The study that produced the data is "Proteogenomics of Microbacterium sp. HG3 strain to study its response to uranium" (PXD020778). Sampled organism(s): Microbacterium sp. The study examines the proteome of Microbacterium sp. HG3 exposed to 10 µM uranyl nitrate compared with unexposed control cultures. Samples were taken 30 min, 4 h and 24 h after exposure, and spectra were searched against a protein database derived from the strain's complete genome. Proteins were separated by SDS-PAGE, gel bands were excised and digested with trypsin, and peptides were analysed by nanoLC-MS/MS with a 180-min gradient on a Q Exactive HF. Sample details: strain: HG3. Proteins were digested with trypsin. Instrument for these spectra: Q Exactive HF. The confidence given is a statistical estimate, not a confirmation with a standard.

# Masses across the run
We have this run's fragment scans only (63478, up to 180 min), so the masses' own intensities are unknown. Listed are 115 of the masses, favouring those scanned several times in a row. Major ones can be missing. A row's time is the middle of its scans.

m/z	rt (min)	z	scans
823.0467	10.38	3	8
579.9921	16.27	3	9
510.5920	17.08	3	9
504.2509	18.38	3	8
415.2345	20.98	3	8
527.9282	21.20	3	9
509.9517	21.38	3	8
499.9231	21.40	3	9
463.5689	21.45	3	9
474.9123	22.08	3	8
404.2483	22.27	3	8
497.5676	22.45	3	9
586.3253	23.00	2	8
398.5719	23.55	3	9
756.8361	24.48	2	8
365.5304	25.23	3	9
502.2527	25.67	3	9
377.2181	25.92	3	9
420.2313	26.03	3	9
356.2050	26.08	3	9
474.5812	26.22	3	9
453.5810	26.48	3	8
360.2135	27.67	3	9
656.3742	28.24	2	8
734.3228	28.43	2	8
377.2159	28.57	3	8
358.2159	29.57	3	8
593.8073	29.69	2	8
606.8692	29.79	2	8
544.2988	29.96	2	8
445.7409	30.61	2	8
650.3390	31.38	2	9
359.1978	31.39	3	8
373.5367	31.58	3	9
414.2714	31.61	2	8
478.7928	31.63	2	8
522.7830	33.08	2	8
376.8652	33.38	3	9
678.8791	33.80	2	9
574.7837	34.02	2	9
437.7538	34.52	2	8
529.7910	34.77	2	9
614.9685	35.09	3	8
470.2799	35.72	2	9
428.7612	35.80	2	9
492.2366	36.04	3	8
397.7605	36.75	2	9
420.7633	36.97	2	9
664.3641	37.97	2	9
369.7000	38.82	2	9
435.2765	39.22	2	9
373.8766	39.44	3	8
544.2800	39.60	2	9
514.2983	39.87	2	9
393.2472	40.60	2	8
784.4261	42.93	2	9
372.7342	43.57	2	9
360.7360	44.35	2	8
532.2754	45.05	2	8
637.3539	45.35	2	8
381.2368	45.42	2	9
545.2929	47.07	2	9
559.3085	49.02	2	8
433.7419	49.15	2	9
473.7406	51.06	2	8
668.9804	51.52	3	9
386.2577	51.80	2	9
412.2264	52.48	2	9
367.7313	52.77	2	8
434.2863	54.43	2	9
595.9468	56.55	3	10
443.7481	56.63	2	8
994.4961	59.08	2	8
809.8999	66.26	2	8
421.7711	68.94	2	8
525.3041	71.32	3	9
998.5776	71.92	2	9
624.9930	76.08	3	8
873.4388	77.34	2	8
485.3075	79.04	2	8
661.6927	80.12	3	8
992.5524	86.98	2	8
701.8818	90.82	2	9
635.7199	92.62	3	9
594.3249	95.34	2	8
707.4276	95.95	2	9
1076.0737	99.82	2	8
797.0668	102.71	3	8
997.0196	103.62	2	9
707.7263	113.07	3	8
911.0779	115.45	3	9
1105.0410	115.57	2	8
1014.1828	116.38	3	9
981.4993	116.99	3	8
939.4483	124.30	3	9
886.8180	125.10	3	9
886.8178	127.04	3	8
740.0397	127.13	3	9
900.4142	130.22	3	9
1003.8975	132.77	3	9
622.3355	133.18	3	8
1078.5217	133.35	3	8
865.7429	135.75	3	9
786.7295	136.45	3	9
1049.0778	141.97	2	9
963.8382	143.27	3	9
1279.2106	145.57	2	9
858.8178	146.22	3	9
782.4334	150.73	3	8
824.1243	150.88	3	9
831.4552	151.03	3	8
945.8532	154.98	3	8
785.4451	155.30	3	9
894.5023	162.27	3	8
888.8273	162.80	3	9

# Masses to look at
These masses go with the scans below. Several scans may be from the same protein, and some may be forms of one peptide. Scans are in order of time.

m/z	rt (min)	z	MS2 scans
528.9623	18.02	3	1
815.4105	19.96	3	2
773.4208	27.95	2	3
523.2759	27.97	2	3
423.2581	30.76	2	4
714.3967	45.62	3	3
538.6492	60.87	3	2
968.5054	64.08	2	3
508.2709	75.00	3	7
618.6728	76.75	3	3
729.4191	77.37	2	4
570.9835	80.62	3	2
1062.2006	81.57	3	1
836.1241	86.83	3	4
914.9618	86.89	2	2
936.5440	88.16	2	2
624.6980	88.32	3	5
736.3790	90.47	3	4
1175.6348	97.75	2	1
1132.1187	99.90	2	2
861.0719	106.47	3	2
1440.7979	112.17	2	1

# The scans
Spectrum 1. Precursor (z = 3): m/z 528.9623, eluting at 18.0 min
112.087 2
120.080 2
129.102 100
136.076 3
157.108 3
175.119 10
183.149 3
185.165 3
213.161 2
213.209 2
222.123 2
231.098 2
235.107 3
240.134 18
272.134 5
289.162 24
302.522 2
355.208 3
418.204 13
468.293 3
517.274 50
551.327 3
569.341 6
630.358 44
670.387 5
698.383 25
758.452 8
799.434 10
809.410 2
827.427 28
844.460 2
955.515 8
Likeliest peptide: RPTLTEEKIVENR (99%)
From: DNA-directed RNA polymerase subunit alpha (NMQ05_14460, A0ACD4B485, Microbacterium maritypicum)
Identified fragments:
- 112.087: R-NH3 immonium
- 157.108: y_1-H2O
- 175.119: y_1
- 185.165: int(IV-CO)
- 213.161: int(IV)
- 231.098: int(TE)
- 272.134: y_2-NH3
- 289.162: y_2
- 355.208: b_3
- 418.204: y_3
- 468.293: b_4
- 517.274: y_4
- 551.327: b_5-H2O
- 569.341: b_5
- 630.358: y_5
- 670.387: a_6
- 698.383: b_6
- 758.452: y_6
- 799.434: a_7
- 809.410: b_7-H2O
- 827.427: b_7
- 955.515: b_8

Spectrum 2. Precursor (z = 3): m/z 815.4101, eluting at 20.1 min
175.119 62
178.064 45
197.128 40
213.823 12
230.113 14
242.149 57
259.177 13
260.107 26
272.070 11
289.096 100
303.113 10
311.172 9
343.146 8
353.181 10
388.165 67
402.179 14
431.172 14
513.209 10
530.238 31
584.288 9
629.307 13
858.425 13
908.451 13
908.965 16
Likeliest peptide: AAVC[Carbamidomethyl]QVTGAVPGFGHNVSHSHRR (90%)
From: 50S ribosomal protein L28 (rpmB, A0ACD4B566, Microbacterium maritypicum)
Identified fragments:
- 175.119: y_1
- 230.113: int(TGA)
- 242.149: b_3
- 388.165: int(VC[Carbamidomethyl]Q)
- 402.179: b_4
- 513.209: b_5-NH3
- 530.238: b_5
- 629.307: b_6
- 908.451: y_17++

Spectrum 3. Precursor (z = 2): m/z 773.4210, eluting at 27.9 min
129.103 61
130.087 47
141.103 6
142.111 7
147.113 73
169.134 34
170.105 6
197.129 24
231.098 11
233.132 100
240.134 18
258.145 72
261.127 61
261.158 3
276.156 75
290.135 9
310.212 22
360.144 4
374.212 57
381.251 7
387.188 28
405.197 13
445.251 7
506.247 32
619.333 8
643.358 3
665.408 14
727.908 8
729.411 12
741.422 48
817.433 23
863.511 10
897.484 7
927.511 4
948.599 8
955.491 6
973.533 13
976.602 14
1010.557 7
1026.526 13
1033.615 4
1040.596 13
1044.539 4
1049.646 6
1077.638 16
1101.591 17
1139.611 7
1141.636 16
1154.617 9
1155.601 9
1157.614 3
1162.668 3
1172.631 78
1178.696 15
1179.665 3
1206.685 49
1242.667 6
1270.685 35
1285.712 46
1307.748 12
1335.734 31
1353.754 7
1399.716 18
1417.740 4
Likeliest peptide: M[Oxidation]LIAQRPTLTEEK (99%)
From: DNA-directed RNA polymerase subunit alpha (NMQ05_14460, A0ACD4B485, Microbacterium maritypicum)
Identified fragments:
- 129.103: y_1-H2O
- 130.087: y_1-NH3
- 147.113: y_1
- 197.129: b_2-CH4SO
- 231.098: int(TE)
- 233.132: a_2
- 258.145: y_2-H2O
- 261.127: b_2
- 276.156: y_2
- 310.212: b_3-CH4SO
- 360.144: int(TEE)
- 374.212: b_3
- 381.251: b_4-CH4SO
- 387.188: y_3-H2O
- 405.197: y_3
- 445.251: b_4
- 506.247: y_4
- 619.333: y_5
- 643.358: y_11++
- 665.408: b_6-CH4SO
- 729.411: b_6
- 741.422: precursor-CH4SO++
- 817.433: y_7
- 863.511: b_8-CH4SO
- 927.511: b_8
- 973.533: y_8
- 976.602: b_9-CH4SO
- 1040.596: b_9
- 1077.638: b_10-CH4SO
- 1101.591: y_9
- 1141.636: b_10
- 1154.617: y_10-H2O
- 1155.601: y_10-NH3
- 1172.631: y_10
- 1206.685: b_11-CH4SO
- 1270.685: b_11
- 1285.712: y_11
- 1335.734: b_12-CH4SO
- 1399.716: b_12

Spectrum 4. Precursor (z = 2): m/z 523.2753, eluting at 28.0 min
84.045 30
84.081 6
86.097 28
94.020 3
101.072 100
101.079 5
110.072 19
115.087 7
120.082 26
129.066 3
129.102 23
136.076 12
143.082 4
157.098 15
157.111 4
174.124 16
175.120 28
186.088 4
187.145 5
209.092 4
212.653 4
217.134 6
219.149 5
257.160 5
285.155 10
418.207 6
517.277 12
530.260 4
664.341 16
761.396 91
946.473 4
Likeliest peptide: no reliable match

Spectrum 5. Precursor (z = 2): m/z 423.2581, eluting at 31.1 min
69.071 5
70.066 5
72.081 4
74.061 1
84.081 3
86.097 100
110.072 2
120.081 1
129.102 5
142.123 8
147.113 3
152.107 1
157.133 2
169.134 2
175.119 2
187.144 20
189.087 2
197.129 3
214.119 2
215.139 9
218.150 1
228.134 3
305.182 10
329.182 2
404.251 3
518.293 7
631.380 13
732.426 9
Likeliest peptide: ITLNVSAK (99%)
From: 50S ribosomal protein L28 (rpmB, A0ACD4B566, Microbacterium maritypicum)
Identified fragments:
- 72.081: V immonium
- 74.061: T immonium
- 84.081: K-NH3 immonium
- 86.097: L/I immonium
- 129.102: y_1-H2O
- 147.113: y_1
- 187.144: a_2
- 197.129: b_2-H2O
- 214.119: int(NV)
- 215.139: b_2
- 218.150: y_2
- 228.134: int(LN)
- 305.182: y_3
- 329.182: int(TLN)
- 404.251: y_4
- 518.293: y_5
- 631.380: y_6
- 732.426: y_7

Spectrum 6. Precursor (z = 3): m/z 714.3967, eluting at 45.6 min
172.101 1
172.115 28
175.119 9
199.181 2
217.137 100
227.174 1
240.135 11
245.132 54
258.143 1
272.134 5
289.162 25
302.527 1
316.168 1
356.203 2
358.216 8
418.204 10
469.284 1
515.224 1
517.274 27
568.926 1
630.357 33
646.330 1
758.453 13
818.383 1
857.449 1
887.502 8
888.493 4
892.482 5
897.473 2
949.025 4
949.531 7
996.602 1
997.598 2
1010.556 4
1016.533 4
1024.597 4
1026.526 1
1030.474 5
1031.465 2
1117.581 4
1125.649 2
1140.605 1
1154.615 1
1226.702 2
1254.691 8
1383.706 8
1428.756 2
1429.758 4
Compared with scan 1, this peptide measures about 556.30 Da heavier. The peaks in common include that scan's y_1, y_2, y_3, y_4, y_5 and y_6. Shifted by that mass: that scan's b_4 to 1024.597 (b_9 here), b_5 to 1125.649 (b_10 here), b_6 to 1254.691 (b_11 here), b_7 to 1383.706 (b_12 here).
Likeliest peptide: MLIAQRPTLTEEKIVENR (99%)
From: DNA-directed RNA polymerase subunit alpha (NMQ05_14460, A0ACD4B485, Microbacterium maritypicum)
Identified fragments:
- 175.119: y_1
- 199.181: int(LI-CO)
- 217.137: a_2
- 227.174: int(LI)
- 240.135: int(EK-H2O)
- 245.132: b_2
- 258.143: int(EK)
- 272.134: y_2-NH3
- 289.162: y_2
- 356.203: int(AQR)
- 358.216: b_3
- 418.204: y_3
- 517.274: y_4
- 630.357: y_5
- 758.453: y_6
- 887.502: y_7
- 892.482: y_15++
- 949.025: y_16++
- 949.531: y_16++ isotope
- 996.602: a_9
- 1016.533: y_8
- 1024.597: b_9
- 1117.581: y_9
- 1125.649: b_10
- 1254.691: b_11
- 1383.706: b_12
- 1428.756: y_12

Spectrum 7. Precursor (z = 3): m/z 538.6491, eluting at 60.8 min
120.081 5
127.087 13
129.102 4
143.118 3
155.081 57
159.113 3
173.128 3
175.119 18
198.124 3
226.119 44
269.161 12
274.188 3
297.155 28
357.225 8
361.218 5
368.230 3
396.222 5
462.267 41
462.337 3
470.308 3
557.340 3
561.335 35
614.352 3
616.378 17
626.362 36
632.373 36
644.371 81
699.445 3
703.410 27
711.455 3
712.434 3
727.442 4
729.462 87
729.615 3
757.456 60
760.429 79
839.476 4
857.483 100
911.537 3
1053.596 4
Likeliest peptide: RSLLSSIPGAAVTSVR (99%)
From: DNA-directed RNA polymerase subunit alpha (NMQ05_14460, A0ACD4B485, Microbacterium maritypicum)
Identified fragments:
- 127.087: int(PG-CO)
- 155.081: int(PG)
- 175.119: y_1
- 226.119: int(PGA)
- 274.188: y_2
- 297.155: int(PGAA)
- 357.225: b_3
- 361.218: y_3
- 396.222: int(PGAAV)
- 462.267: y_4
- 470.308: b_4
- 557.340: b_5
- 561.335: y_5
- 616.378: a_6
- 626.362: b_6-H2O
- 632.373: y_6
- 644.371: b_6
- 703.410: y_7
- 729.462: a_7
- 757.456: b_7
- 760.429: y_8
- 839.476: y_9-H2O
- 857.483: y_9
- 911.537: b_9
- 1053.596: b_11

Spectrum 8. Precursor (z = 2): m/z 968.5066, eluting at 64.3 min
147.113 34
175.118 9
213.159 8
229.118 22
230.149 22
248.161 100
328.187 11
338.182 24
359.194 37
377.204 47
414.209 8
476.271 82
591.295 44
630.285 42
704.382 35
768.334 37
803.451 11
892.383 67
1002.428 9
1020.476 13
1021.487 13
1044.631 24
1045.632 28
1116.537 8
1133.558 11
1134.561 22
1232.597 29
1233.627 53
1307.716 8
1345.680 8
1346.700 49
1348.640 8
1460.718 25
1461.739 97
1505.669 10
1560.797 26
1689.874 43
Likeliest peptide: AGERTDFDKLVLDVETK (99%)
From: DNA-directed RNA polymerase subunit alpha (NMQ05_14460, A0ACD4B485, Microbacterium maritypicum)
Identified fragments:
- 147.113: y_1
- 213.159: int(LV)
- 229.118: int(LD)
- 230.149: y_2-H2O
- 248.161: y_2
- 328.187: int(VLD)
- 359.194: y_3-H2O
- 377.204: y_3
- 414.209: b_4
- 476.271: y_4
- 591.295: y_5
- 630.285: b_6
- 704.382: y_6
- 803.451: y_7
- 892.383: b_8
- 1020.476: b_9
- 1021.487: b_9 isotope
- 1044.631: y_9
- 1045.632: y_9 isotope
- 1116.537: b_10-NH3
- 1133.558: b_10

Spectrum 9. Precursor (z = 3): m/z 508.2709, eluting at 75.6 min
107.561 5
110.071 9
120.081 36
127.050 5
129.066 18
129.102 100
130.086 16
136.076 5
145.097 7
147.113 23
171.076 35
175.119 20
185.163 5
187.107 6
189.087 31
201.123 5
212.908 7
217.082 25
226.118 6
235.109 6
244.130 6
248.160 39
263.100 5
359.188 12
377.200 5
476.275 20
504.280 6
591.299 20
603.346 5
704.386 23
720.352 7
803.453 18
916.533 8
Against scan 8, the neutral mass is about 413.21 Da lighter. Shared peaks include scan 8's y_1, y_2, y_3, y_4, y_5, y_6 and y_7. Shifted by that mass: scan 8's b_6 to 217.082 (b_2 here), b_10 to 720.352 (b_6 here).
Likeliest peptide: TDFDKLVLDVETK (99%)
From: DNA-directed RNA polymerase subunit alpha (NMQ05_14460, A0ACD4B485, Microbacterium maritypicum)
Identified fragments:
- 120.081: F immonium
- 129.102: y_1-H2O
- 130.086: y_1-NH3
- 147.113: y_1
- 189.087: a_2
- 217.082: b_2
- 235.109: int(DF-CO)
- 244.130: int(DK)
- 248.160: y_2
- 263.100: int(DF)
- 359.188: y_3-H2O
- 377.200: y_3
- 476.275: y_4
- 504.280: int(FDKL)
- 591.299: y_5
- 704.386: y_6
- 720.352: b_6
- 803.453: y_7
- 916.533: y_8

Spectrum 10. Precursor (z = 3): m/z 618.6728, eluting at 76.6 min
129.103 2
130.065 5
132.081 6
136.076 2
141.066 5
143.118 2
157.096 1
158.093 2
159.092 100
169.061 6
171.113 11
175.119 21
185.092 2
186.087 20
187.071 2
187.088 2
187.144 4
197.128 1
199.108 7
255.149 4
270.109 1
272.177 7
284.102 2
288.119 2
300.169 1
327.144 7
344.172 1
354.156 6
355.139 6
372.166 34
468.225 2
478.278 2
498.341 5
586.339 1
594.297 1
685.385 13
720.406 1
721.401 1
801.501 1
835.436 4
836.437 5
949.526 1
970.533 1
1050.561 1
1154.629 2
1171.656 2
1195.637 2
Likeliest peptide: ANWLPTPSGEFRPIIR (90%)
Identified fragments:
- 157.096: int(PS-CO)
- 158.093: a_2
- 159.092: W immonium
- 169.061: b_2-NH3
- 171.113: int(PT-CO)
- 175.119: y_1
- 185.092: int(PS)
- 186.087: b_2
- 187.071: int(GE)
- 199.108: int(PT)
- 272.177: int(WL-CO)
- 300.169: int(WL)
- 344.172: a_3
- 354.156: b_3-H2O
- 355.139: b_3-NH3
- 372.166: b_3
- 468.225: b_4-NH3
- 498.341: y_4
- 586.339: y_10++
- 685.385: y_12++
- 801.501: y_6
- 1154.629: y_10-NH3
- 1171.656: y_10

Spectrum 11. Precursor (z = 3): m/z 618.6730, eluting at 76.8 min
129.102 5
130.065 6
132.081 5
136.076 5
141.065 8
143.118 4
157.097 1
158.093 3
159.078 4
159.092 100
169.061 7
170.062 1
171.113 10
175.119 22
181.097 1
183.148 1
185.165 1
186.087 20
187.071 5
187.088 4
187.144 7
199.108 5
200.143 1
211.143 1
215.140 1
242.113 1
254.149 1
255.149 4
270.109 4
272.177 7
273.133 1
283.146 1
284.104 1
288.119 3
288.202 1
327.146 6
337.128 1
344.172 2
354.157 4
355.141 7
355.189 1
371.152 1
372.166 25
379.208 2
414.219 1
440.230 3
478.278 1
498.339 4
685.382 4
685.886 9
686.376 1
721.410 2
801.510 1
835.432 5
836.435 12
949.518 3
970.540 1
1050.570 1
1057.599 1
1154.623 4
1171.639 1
Same precursor as scan 10 and at about the same time. Shared peaks include that scan's b_2, b_3, y_1, y_4, y_6 and y_12++.
Likeliest peptide: ANWLPTPSGEFRPIIR (99%)
Identified fragments:
- 158.093: a_2
- 159.078: int(GE-CO)
- 159.092: W immonium
- 169.061: b_2-NH3
- 171.113: int(PT-CO)
- 175.119: y_1
- 181.097: int(PT-H2O)
- 183.148: int(LP-CO)
- 186.087: b_2
- 187.071: int(GE)
- 187.088: b_2 isotope
- 199.108: int(PT)
- 211.143: int(LP)
- 242.113: int(PSG)
- 288.202: y_2
- 344.172: a_3
- 354.157: b_3-H2O
- 355.141: b_3-NH3
- 372.166: b_3
- 498.339: y_4
- 685.382: y_12++
- 801.510: y_6
- 970.540: y_8-NH3
- 1154.623: y_10-NH3

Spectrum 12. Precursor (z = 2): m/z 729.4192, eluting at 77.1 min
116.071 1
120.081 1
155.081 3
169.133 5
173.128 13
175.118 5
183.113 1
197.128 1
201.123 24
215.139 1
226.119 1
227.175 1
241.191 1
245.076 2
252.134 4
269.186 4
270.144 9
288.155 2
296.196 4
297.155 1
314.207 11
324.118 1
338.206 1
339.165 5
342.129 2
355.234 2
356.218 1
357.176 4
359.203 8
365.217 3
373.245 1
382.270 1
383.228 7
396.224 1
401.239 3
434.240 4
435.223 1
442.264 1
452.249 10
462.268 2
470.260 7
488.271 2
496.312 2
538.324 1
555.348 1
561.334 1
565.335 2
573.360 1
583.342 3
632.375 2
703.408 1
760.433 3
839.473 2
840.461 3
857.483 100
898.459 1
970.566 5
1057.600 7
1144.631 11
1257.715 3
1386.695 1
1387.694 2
Relative to scan 7, the neutral mass is about 156.10 Da lighter. The peaks in common include scan 7's y_1, y_4, y_5, y_6, y_7, y_8 and y_9. Shifted by that mass: scan 7's b_3 to 201.123 (b_2 here), b_4 to 314.207 (b_3 here), b_5 to 401.239 (b_4 here), b_6 to 488.271 (b_5 here).
Likeliest peptide: SLLSSIPGAAVTSVR (99%)
From: DNA-directed RNA polymerase subunit alpha (NMQ05_14460, A0ACD4B485, Microbacterium maritypicum)
Identified fragments:
- 155.081: int(PG)
- 173.128: a_2
- 175.118: y_1
- 183.113: b_2-H2O
- 201.123: b_2
- 226.119: int(PGA)
- 227.175: int(LL)
- 270.144: int(LSS-H2O)
- 288.155: int(LSS)
- 296.196: b_3-H2O
- 297.155: int(PGAA)
- 314.207: b_3
- 373.245: a_4
- 383.228: b_4-H2O
- 396.224: int(PGAAV)
- 401.239: b_4
- 462.268: y_4
- 470.260: b_5-H2O
- 488.271: b_5
- 561.334: y_5
- 583.342: b_6-H2O
- 632.375: y_6
- 703.408: y_7
- 760.433: y_8
- 839.473: y_9-H2O
- 840.461: y_9-NH3
- 857.483: y_9
- 970.566: y_10
- 1057.600: y_11
- 1144.631: y_12
- 1257.715: y_13

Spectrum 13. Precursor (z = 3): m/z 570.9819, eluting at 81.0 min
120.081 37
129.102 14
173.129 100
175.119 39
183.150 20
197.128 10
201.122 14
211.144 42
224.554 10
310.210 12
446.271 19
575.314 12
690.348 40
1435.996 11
Likeliest peptide: SIPLVEPTALDEGTLR (90%)
Identified fragments:
- 173.129: a_2
- 175.119: y_1
- 183.150: int(IP-CO)
- 201.122: b_2
- 211.144: int(IP)
- 310.210: int(PLV)
- 446.271: y_4
- 575.314: y_5

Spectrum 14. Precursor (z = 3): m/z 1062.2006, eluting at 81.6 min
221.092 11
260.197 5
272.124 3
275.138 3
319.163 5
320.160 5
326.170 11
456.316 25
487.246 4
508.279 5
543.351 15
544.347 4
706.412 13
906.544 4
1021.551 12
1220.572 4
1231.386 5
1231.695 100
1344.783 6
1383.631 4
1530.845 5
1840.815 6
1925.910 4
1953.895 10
Likeliest peptide: GYVSATQNRNEYAEAGQ[Deamidated]IPIDSIYSPVLK (85%) or anything else (15%)
From: DNA-directed RNA polymerase subunit alpha (NMQ05_14460, A0ACD4B485, Microbacterium maritypicum)
Identified fragments:
- 221.092: b_2
- 260.197: y_2
- 272.124: int(AEA)
- 320.160: b_3
- 326.170: int(PID)
- 456.316: y_4
- 543.351: y_5
- 706.412: y_6
- 906.544: y_8
- 1021.551: y_9
- 1220.572: b_11
- 1231.695: y_11
- 1344.783: y_12
- 1383.631: b_12
- 1530.845: y_14
- 1840.815: b_17
- 1925.910: a_18
- 1953.895: b_18

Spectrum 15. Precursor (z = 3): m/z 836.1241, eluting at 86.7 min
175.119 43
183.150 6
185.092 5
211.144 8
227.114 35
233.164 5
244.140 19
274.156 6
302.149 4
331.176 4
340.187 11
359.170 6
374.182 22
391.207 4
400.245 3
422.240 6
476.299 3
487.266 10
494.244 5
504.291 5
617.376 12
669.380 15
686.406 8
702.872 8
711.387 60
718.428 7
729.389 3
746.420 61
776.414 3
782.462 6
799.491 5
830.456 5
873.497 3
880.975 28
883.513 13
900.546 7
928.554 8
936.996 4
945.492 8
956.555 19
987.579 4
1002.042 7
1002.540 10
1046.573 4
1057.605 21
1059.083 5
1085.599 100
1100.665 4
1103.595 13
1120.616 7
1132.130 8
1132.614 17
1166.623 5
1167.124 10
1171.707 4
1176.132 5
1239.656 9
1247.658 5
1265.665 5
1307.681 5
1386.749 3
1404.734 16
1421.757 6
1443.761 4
Likeliest peptide: SRFIIEPLEPGFGYTIGNALRR (99%)
From: DNA-directed RNA polymerase subunit alpha (NMQ05_14460, A0ACD4B485, Microbacterium maritypicum)
Identified fragments:
- 175.119: y_1
- 183.150: int(PL-CO)
- 211.144: int(PL)
- 227.114: b_2-NH3
- 244.140: b_2
- 302.149: int(PGF)
- 340.187: int(IEP)
- 359.170: int(PGFG)
- 374.182: b_3-NH3
- 391.207: b_3
- 400.245: y_7++
- 422.240: b_7++
- 476.299: a_4
- 487.266: b_4-NH3
- 504.291: b_4
- 617.376: b_5
- 669.380: y_6-NH3
- 686.406: y_6
- 702.872: y_13-NH3++
- 711.387: y_13++
- 718.428: a_6
- 729.389: b_6-NH3
- 746.420: b_6
- 782.462: y_7-NH3
- 799.491: y_7
- 830.456: precursor-NH3+++
- 880.975: y_16++
- 883.513: y_8-NH3
- 900.546: y_8
- 928.554: a_8
- 936.996: y_17-NH3++
- 945.492: y_17++
- 956.555: b_8
- 1002.042: y_18++
- 1002.540: y_18++ isotope
- 1046.573: y_9-NH3
- 1057.605: a_9
- 1085.599: b_9
- 1103.595: y_10-NH3
- 1120.616: y_10
- 1132.130: y_20++
- 1166.623: b_21++
- 1167.124: b_21++ isotope
- 1239.656: b_11
- 1307.681: y_12-NH3
- 1386.749: b_12
- 1404.734: y_13-NH3
- 1421.757: y_13
- 1443.761: b_13

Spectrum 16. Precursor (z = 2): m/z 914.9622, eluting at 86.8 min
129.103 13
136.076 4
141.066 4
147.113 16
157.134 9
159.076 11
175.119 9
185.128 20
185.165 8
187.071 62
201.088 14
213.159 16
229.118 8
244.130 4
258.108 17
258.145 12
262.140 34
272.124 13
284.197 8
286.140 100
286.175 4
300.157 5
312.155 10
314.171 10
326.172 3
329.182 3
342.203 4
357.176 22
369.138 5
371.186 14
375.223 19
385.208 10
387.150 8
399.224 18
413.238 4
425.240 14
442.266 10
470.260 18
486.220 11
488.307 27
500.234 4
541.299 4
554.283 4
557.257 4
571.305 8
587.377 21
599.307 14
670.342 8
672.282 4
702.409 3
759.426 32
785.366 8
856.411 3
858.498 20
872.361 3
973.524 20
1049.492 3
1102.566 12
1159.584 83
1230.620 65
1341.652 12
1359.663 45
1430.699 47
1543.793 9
Likeliest peptide: GEVLAEAGEDVGDVLIDK (99%)
Identified fragments:
- 129.103: y_1-H2O
- 147.113: y_1
- 157.134: int(LA-CO)
- 159.076: a_2
- 185.128: int(LA)
- 185.165: int(VL-CO)
- 187.071: b_2
- 201.088: int(AE)
- 213.159: int(VL)
- 229.118: int(EV)
- 244.130: y_2-H2O
- 258.108: int(EAG)
- 258.145: a_3
- 262.140: y_2
- 272.124: int(AEA)
- 284.197: int(VLA)
- 286.140: b_3
- 314.171: int(LAE)
- 342.203: int(EVL)
- 375.223: y_3
- 385.208: int(LAEA)
- 387.150: int(EAGE)
- 399.224: b_4
- 413.238: int(EVLA)
- 442.266: a_5
- 470.260: b_5
- 488.307: y_4
- 571.305: a_6
- 587.377: y_5
- 599.307: b_6
- 670.342: b_7
- 702.409: y_6
- 759.426: y_7
- 856.411: b_9
- 858.498: y_8
- 973.524: y_9
- 1102.566: y_10
- 1159.584: y_11
- 1230.620: y_12
- 1341.652: y_13-H2O
- 1359.663: y_13
- 1430.699: y_14
- 1543.793: y_15

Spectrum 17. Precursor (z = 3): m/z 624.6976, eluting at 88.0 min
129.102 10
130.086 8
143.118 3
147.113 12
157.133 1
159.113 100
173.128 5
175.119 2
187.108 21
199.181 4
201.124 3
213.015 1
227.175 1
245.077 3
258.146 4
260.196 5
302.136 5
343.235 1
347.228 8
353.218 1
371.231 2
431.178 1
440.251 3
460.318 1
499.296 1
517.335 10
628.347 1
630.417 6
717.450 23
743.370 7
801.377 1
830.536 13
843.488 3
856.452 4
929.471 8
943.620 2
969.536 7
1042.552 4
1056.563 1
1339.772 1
Likeliest peptide: SVDEVRDKLISLGLSLK (99%)
From: DNA-directed RNA polymerase subunit alpha (NMQ05_14460, A0ACD4B485, Microbacterium maritypicum)
Identified fragments:
- 129.102: y_1-H2O
- 130.086: y_1-NH3
- 147.113: y_1
- 159.113: a_2
- 173.128: int(IS-CO)
- 187.108: b_2
- 199.181: int(LI-CO)
- 201.124: int(IS)
- 227.175: int(LI)
- 245.077: int(DE)
- 258.146: int(SLG)
- 260.196: y_2
- 302.136: b_3
- 347.228: y_3
- 371.231: int(ISLG)
- 431.178: b_4
- 460.318: y_4
- 499.296: int(VRDK)
- 517.335: y_5
- 630.417: y_6
- 717.450: y_7
- 801.377: b_7
- 830.536: y_8
- 843.488: y_15++
- 929.471: b_8
- 943.620: y_9
- 1042.552: b_9

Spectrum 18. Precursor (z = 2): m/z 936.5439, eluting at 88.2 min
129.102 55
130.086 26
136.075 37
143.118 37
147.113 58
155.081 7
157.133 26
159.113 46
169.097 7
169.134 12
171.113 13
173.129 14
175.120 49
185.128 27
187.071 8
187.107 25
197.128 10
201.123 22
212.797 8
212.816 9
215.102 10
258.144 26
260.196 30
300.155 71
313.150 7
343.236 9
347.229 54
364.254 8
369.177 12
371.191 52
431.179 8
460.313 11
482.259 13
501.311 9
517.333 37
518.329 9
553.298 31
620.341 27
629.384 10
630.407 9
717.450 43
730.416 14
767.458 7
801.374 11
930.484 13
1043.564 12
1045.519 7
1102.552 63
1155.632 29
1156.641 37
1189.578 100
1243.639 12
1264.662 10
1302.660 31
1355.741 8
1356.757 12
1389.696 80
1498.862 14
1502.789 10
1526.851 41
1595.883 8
Same neutral mass as scan 17, in a different charge state and at about the same time. Shared peaks include that scan's b_7, y_1, y_2, y_3, y_4, y_5, y_6 and y_7.
Likeliest peptide: SVDEVRDKLISLGLSLK (99%)
From: DNA-directed RNA polymerase subunit alpha (NMQ05_14460, A0ACD4B485, Microbacterium maritypicum)
Identified fragments:
- 129.102: y_1-H2O
- 130.086: y_1-NH3
- 147.113: y_1
- 159.113: a_2
- 169.097: b_2-H2O
- 187.107: b_2
- 258.144: int(SLG)
- 260.196: y_2
- 347.229: y_3
- 431.179: b_4
- 460.313: y_4
- 517.333: y_5
- 630.407: y_6
- 717.450: y_7
- 801.374: b_7
- 1155.632: b_10
- 1156.641: b_10 isotope
- 1355.741: b_12
- 1595.883: b_15-NH3
Likely also present: ALDALSLSGDEATGANIVR, 2+, precursor 936.99. Ions: y_1 175.120, b_2 185.128, b_3 300.155, b_4 371.191, y_4 501.311, y_7 730.416, y_10 1045.519, y_11 1102.552, y_12 1189.578, y_13 1302.660, y_14 1389.696, y_15 1502.789

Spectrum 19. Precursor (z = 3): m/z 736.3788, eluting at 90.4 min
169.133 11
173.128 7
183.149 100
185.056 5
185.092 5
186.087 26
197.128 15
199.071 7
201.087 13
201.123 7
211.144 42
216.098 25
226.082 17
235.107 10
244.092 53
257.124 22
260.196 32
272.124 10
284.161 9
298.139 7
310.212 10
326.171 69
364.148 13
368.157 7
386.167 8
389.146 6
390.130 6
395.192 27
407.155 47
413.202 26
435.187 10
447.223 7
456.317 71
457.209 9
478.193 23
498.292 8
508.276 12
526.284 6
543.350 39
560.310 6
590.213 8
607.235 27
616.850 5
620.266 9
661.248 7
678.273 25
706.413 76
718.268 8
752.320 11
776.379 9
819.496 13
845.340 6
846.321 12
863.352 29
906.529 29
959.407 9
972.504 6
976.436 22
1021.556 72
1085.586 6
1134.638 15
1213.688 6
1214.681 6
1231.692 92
Compared with scan 14, this peptide measures about 977.47 Da lighter. Recurring here: that scan's y_2, y_4, y_5, y_6, y_8, y_9 and y_11. Moved by the same mass: that scan's b_17 to 863.352 (b_8 here), b_18 to 976.436 (b_9 here).
Likeliest peptide: NEYAEAGQIPIDSIYSPVLK (99%)
From: DNA-directed RNA polymerase subunit alpha (NMQ05_14460, A0ACD4B485, Microbacterium maritypicum)
Identified fragments:
- 169.133: int(PV-CO)
- 173.128: int(SI-CO)
- 183.149: int(IP-CO)
- 185.092: int(SP)
- 186.087: int(GQ)
- 197.128: int(PV)
- 201.087: int(AE)
- 201.123: int(SI)
- 211.144: int(IP)
- 216.098: a_2
- 226.082: b_2-H2O
- 235.107: int(YA)
- 244.092: b_2
- 257.124: int(AGQ)
- 260.196: y_2
- 272.124: int(AEA)
- 284.161: int(SPV)
- 310.212: int(PVL)
- 326.171: int(PID)
- 364.148: int(EYA)
- 386.167: int(EAGQ)
- 389.146: b_3-H2O
- 390.130: b_3-NH3
- 407.155: b_3
- 413.202: int(PIDS)
- 435.187: int(YAEA)
- 447.223: int(YSPV)
- 456.317: y_4
- 478.193: b_4
- 526.284: int(PIDSI)
- 543.350: y_5
- 590.213: b_5-NH3
- 607.235: b_5
- 661.248: b_6-NH3
- 678.273: b_6
- 706.413: y_6
- 718.268: b_7-NH3
- 819.496: y_7
- 845.340: b_8-H2O
- 846.321: b_8-NH3
- 863.352: b_8
- 906.529: y_8
- 959.407: b_9-NH3
- 976.436: b_9
- 1021.556: y_9
- 1134.638: y_10
- 1213.688: y_11-H2O
- 1214.681: y_11-H2O isotope
- 1231.692: y_11

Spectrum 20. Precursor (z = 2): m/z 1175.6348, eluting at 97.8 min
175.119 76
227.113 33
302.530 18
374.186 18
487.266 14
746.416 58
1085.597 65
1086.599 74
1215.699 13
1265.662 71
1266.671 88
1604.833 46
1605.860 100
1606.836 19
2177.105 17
Relative to scan 15, this peptide measures about 156.10 Da lighter. Recurring here: that scan's b_6, b_9 and y_1. Shifted by that mass: scan 15's y_13 to 1265.662 (y_12 here).
Likeliest peptide: SRFIIEPLEPGFGYTIGNALR (60%) or anything else (40%)
From: DNA-directed RNA polymerase subunit alpha (NMQ05_14460, A0ACD4B485, Microbacterium maritypicum), if the peptide is right
Identified fragments:
- 175.119: y_1
- 227.113: b_2-NH3
- 374.186: b_3-NH3
- 487.266: b_4-NH3
- 746.416: b_6
- 1085.597: b_9
- 1086.599: b_9 isotope
- 1265.662: y_12
- 1266.671: y_12 isotope
- 1604.833: y_15
- 1606.836: b_14

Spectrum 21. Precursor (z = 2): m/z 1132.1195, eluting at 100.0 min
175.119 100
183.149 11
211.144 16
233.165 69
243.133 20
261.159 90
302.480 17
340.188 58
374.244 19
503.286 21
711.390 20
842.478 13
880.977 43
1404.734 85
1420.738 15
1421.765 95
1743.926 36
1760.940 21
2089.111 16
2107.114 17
Relative to scan 15, the neutral mass is about 243.13 Da lighter. Recurring here: scan 15's y_1, y_13, y_13++ and y_16++. Moved by the same mass: that scan's b_4 to 261.159 (b_2 here), b_5 to 374.244 (b_3 here), b_6 to 503.286 (b_4 here).
Likeliest peptide: FIIEPLEPGFGYTIGNALRR (90%)
From: DNA-directed RNA polymerase subunit alpha (NMQ05_14460, A0ACD4B485, Microbacterium maritypicum)
Identified fragments:
- 175.119: y_1
- 183.149: int(PL-CO)
- 211.144: int(PL)
- 233.165: a_2
- 243.133: int(IE)
- 261.159: b_2
- 340.188: int(IEP)
- 374.244: b_3
- 503.286: b_4
- 711.390: y_13++
- 880.977: y_16++
- 1404.734: y_13-NH3
- 1421.765: y_13
- 1743.926: y_16-NH3
- 1760.940: y_16
- 2089.111: b_19

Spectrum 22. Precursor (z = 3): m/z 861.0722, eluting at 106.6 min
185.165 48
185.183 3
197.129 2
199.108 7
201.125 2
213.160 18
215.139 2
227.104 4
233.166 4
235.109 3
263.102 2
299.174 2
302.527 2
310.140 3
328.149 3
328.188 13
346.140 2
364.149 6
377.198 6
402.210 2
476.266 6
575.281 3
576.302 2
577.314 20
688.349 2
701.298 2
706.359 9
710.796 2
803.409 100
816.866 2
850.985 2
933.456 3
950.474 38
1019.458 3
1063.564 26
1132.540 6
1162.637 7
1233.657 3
Likeliest peptide: unknown

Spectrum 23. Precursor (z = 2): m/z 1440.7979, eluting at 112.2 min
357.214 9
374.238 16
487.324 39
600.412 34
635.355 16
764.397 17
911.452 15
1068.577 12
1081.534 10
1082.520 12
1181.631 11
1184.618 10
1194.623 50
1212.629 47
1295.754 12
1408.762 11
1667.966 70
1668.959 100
Likeliest peptide: IDGVLHEFSTIPGVKEDVTEIILNIK isolated at M+1 (90%)
From: DNA-directed RNA polymerase subunit alpha (NMQ05_14460, A0ACD4B485, Microbacterium maritypicum)
Identified fragments:
- 357.214: y_3-NH3
- 374.238: y_3
- 487.324: y_4
- 600.412: y_5
- 635.355: b_6
- 764.397: b_7
- 1081.534: b_10-H2O
- 1194.623: b_11-H2O
- 1212.629: b_11
- 1667.966: y_15
- 1668.959: y_15 isotope

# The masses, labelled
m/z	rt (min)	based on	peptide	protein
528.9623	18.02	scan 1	RPTLTEEKIVENR	DNA-directed RNA polymerase subunit alpha (A0ACD4B485)
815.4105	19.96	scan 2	AAVC[Carbamidomethyl]QVTGAVPGFGHNVSHSHRR	rpmB
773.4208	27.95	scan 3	M[Oxidation]LIAQRPTLTEEK	DNA-directed RNA polymerase subunit alpha (A0ACD4B485)
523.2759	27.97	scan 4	unassigned	-
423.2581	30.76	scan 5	ITLNVSAK	rpmB
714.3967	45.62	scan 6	MLIAQRPTLTEEKIVENR	DNA-directed RNA polymerase subunit alpha (A0ACD4B485)
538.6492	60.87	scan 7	RSLLSSIPGAAVTSVR	DNA-directed RNA polymerase subunit alpha (A0ACD4B485)
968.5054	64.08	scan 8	AGERTDFDKLVLDVETK	DNA-directed RNA polymerase subunit alpha (A0ACD4B485)
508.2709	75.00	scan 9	TDFDKLVLDVETK	DNA-directed RNA polymerase subunit alpha (A0ACD4B485)
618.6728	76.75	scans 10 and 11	ANWLPTPSGEFRPIIR	-
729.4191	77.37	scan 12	SLLSSIPGAAVTSVR	DNA-directed RNA polymerase subunit alpha (A0ACD4B485)
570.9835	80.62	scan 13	SIPLVEPTALDEGTLR	-
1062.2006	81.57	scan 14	GYVSATQNRNEYAEAGQ[Deamidated]IPIDSIYSPVLK	DNA-directed RNA polymerase subunit alpha (A0ACD4B485)
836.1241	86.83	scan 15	SRFIIEPLEPGFGYTIGNALRR	DNA-directed RNA polymerase subunit alpha (A0ACD4B485)
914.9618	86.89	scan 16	GEVLAEAGEDVGDVLIDK	-
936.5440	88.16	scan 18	SVDEVRDKLISLGLSLK	DNA-directed RNA polymerase subunit alpha (A0ACD4B485)
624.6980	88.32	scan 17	SVDEVRDKLISLGLSLK	DNA-directed RNA polymerase subunit alpha (A0ACD4B485)
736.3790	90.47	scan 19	NEYAEAGQIPIDSIYSPVLK	DNA-directed RNA polymerase subunit alpha (A0ACD4B485)
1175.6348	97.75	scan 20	SRFIIEPLEPGFGYTIGNALR (uncertain)	DNA-directed RNA polymerase subunit alpha (A0ACD4B485), if the peptide is right
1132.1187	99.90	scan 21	FIIEPLEPGFGYTIGNALRR	DNA-directed RNA polymerase subunit alpha (A0ACD4B485)
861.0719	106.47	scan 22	unassigned	-
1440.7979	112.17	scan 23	IDGVLHEFSTIPGVKEDVTEIILNIK isolated at M+1	DNA-directed RNA polymerase subunit alpha (A0ACD4B485)

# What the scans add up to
- Scans 1, 3, 6, 7, 8, 9, 12, 14, 15, 17, 18, 19, 21 and 23: 13 peptides of DNA-directed RNA polymerase subunit alpha (NMQ05_14460, A0ACD4B485, Microbacterium maritypicum). These scans cover residues 1-81, 145-173, 183-199 and 293-309 of its 329 residues. Scan 20 may belong here too.
- Scans 2 and 5: 2 peptides of 50S ribosomal protein L28 (rpmB, A0ACD4B566, Microbacterium maritypicum). These scans cover residues 2-24 and 47-54 of its 78 residues.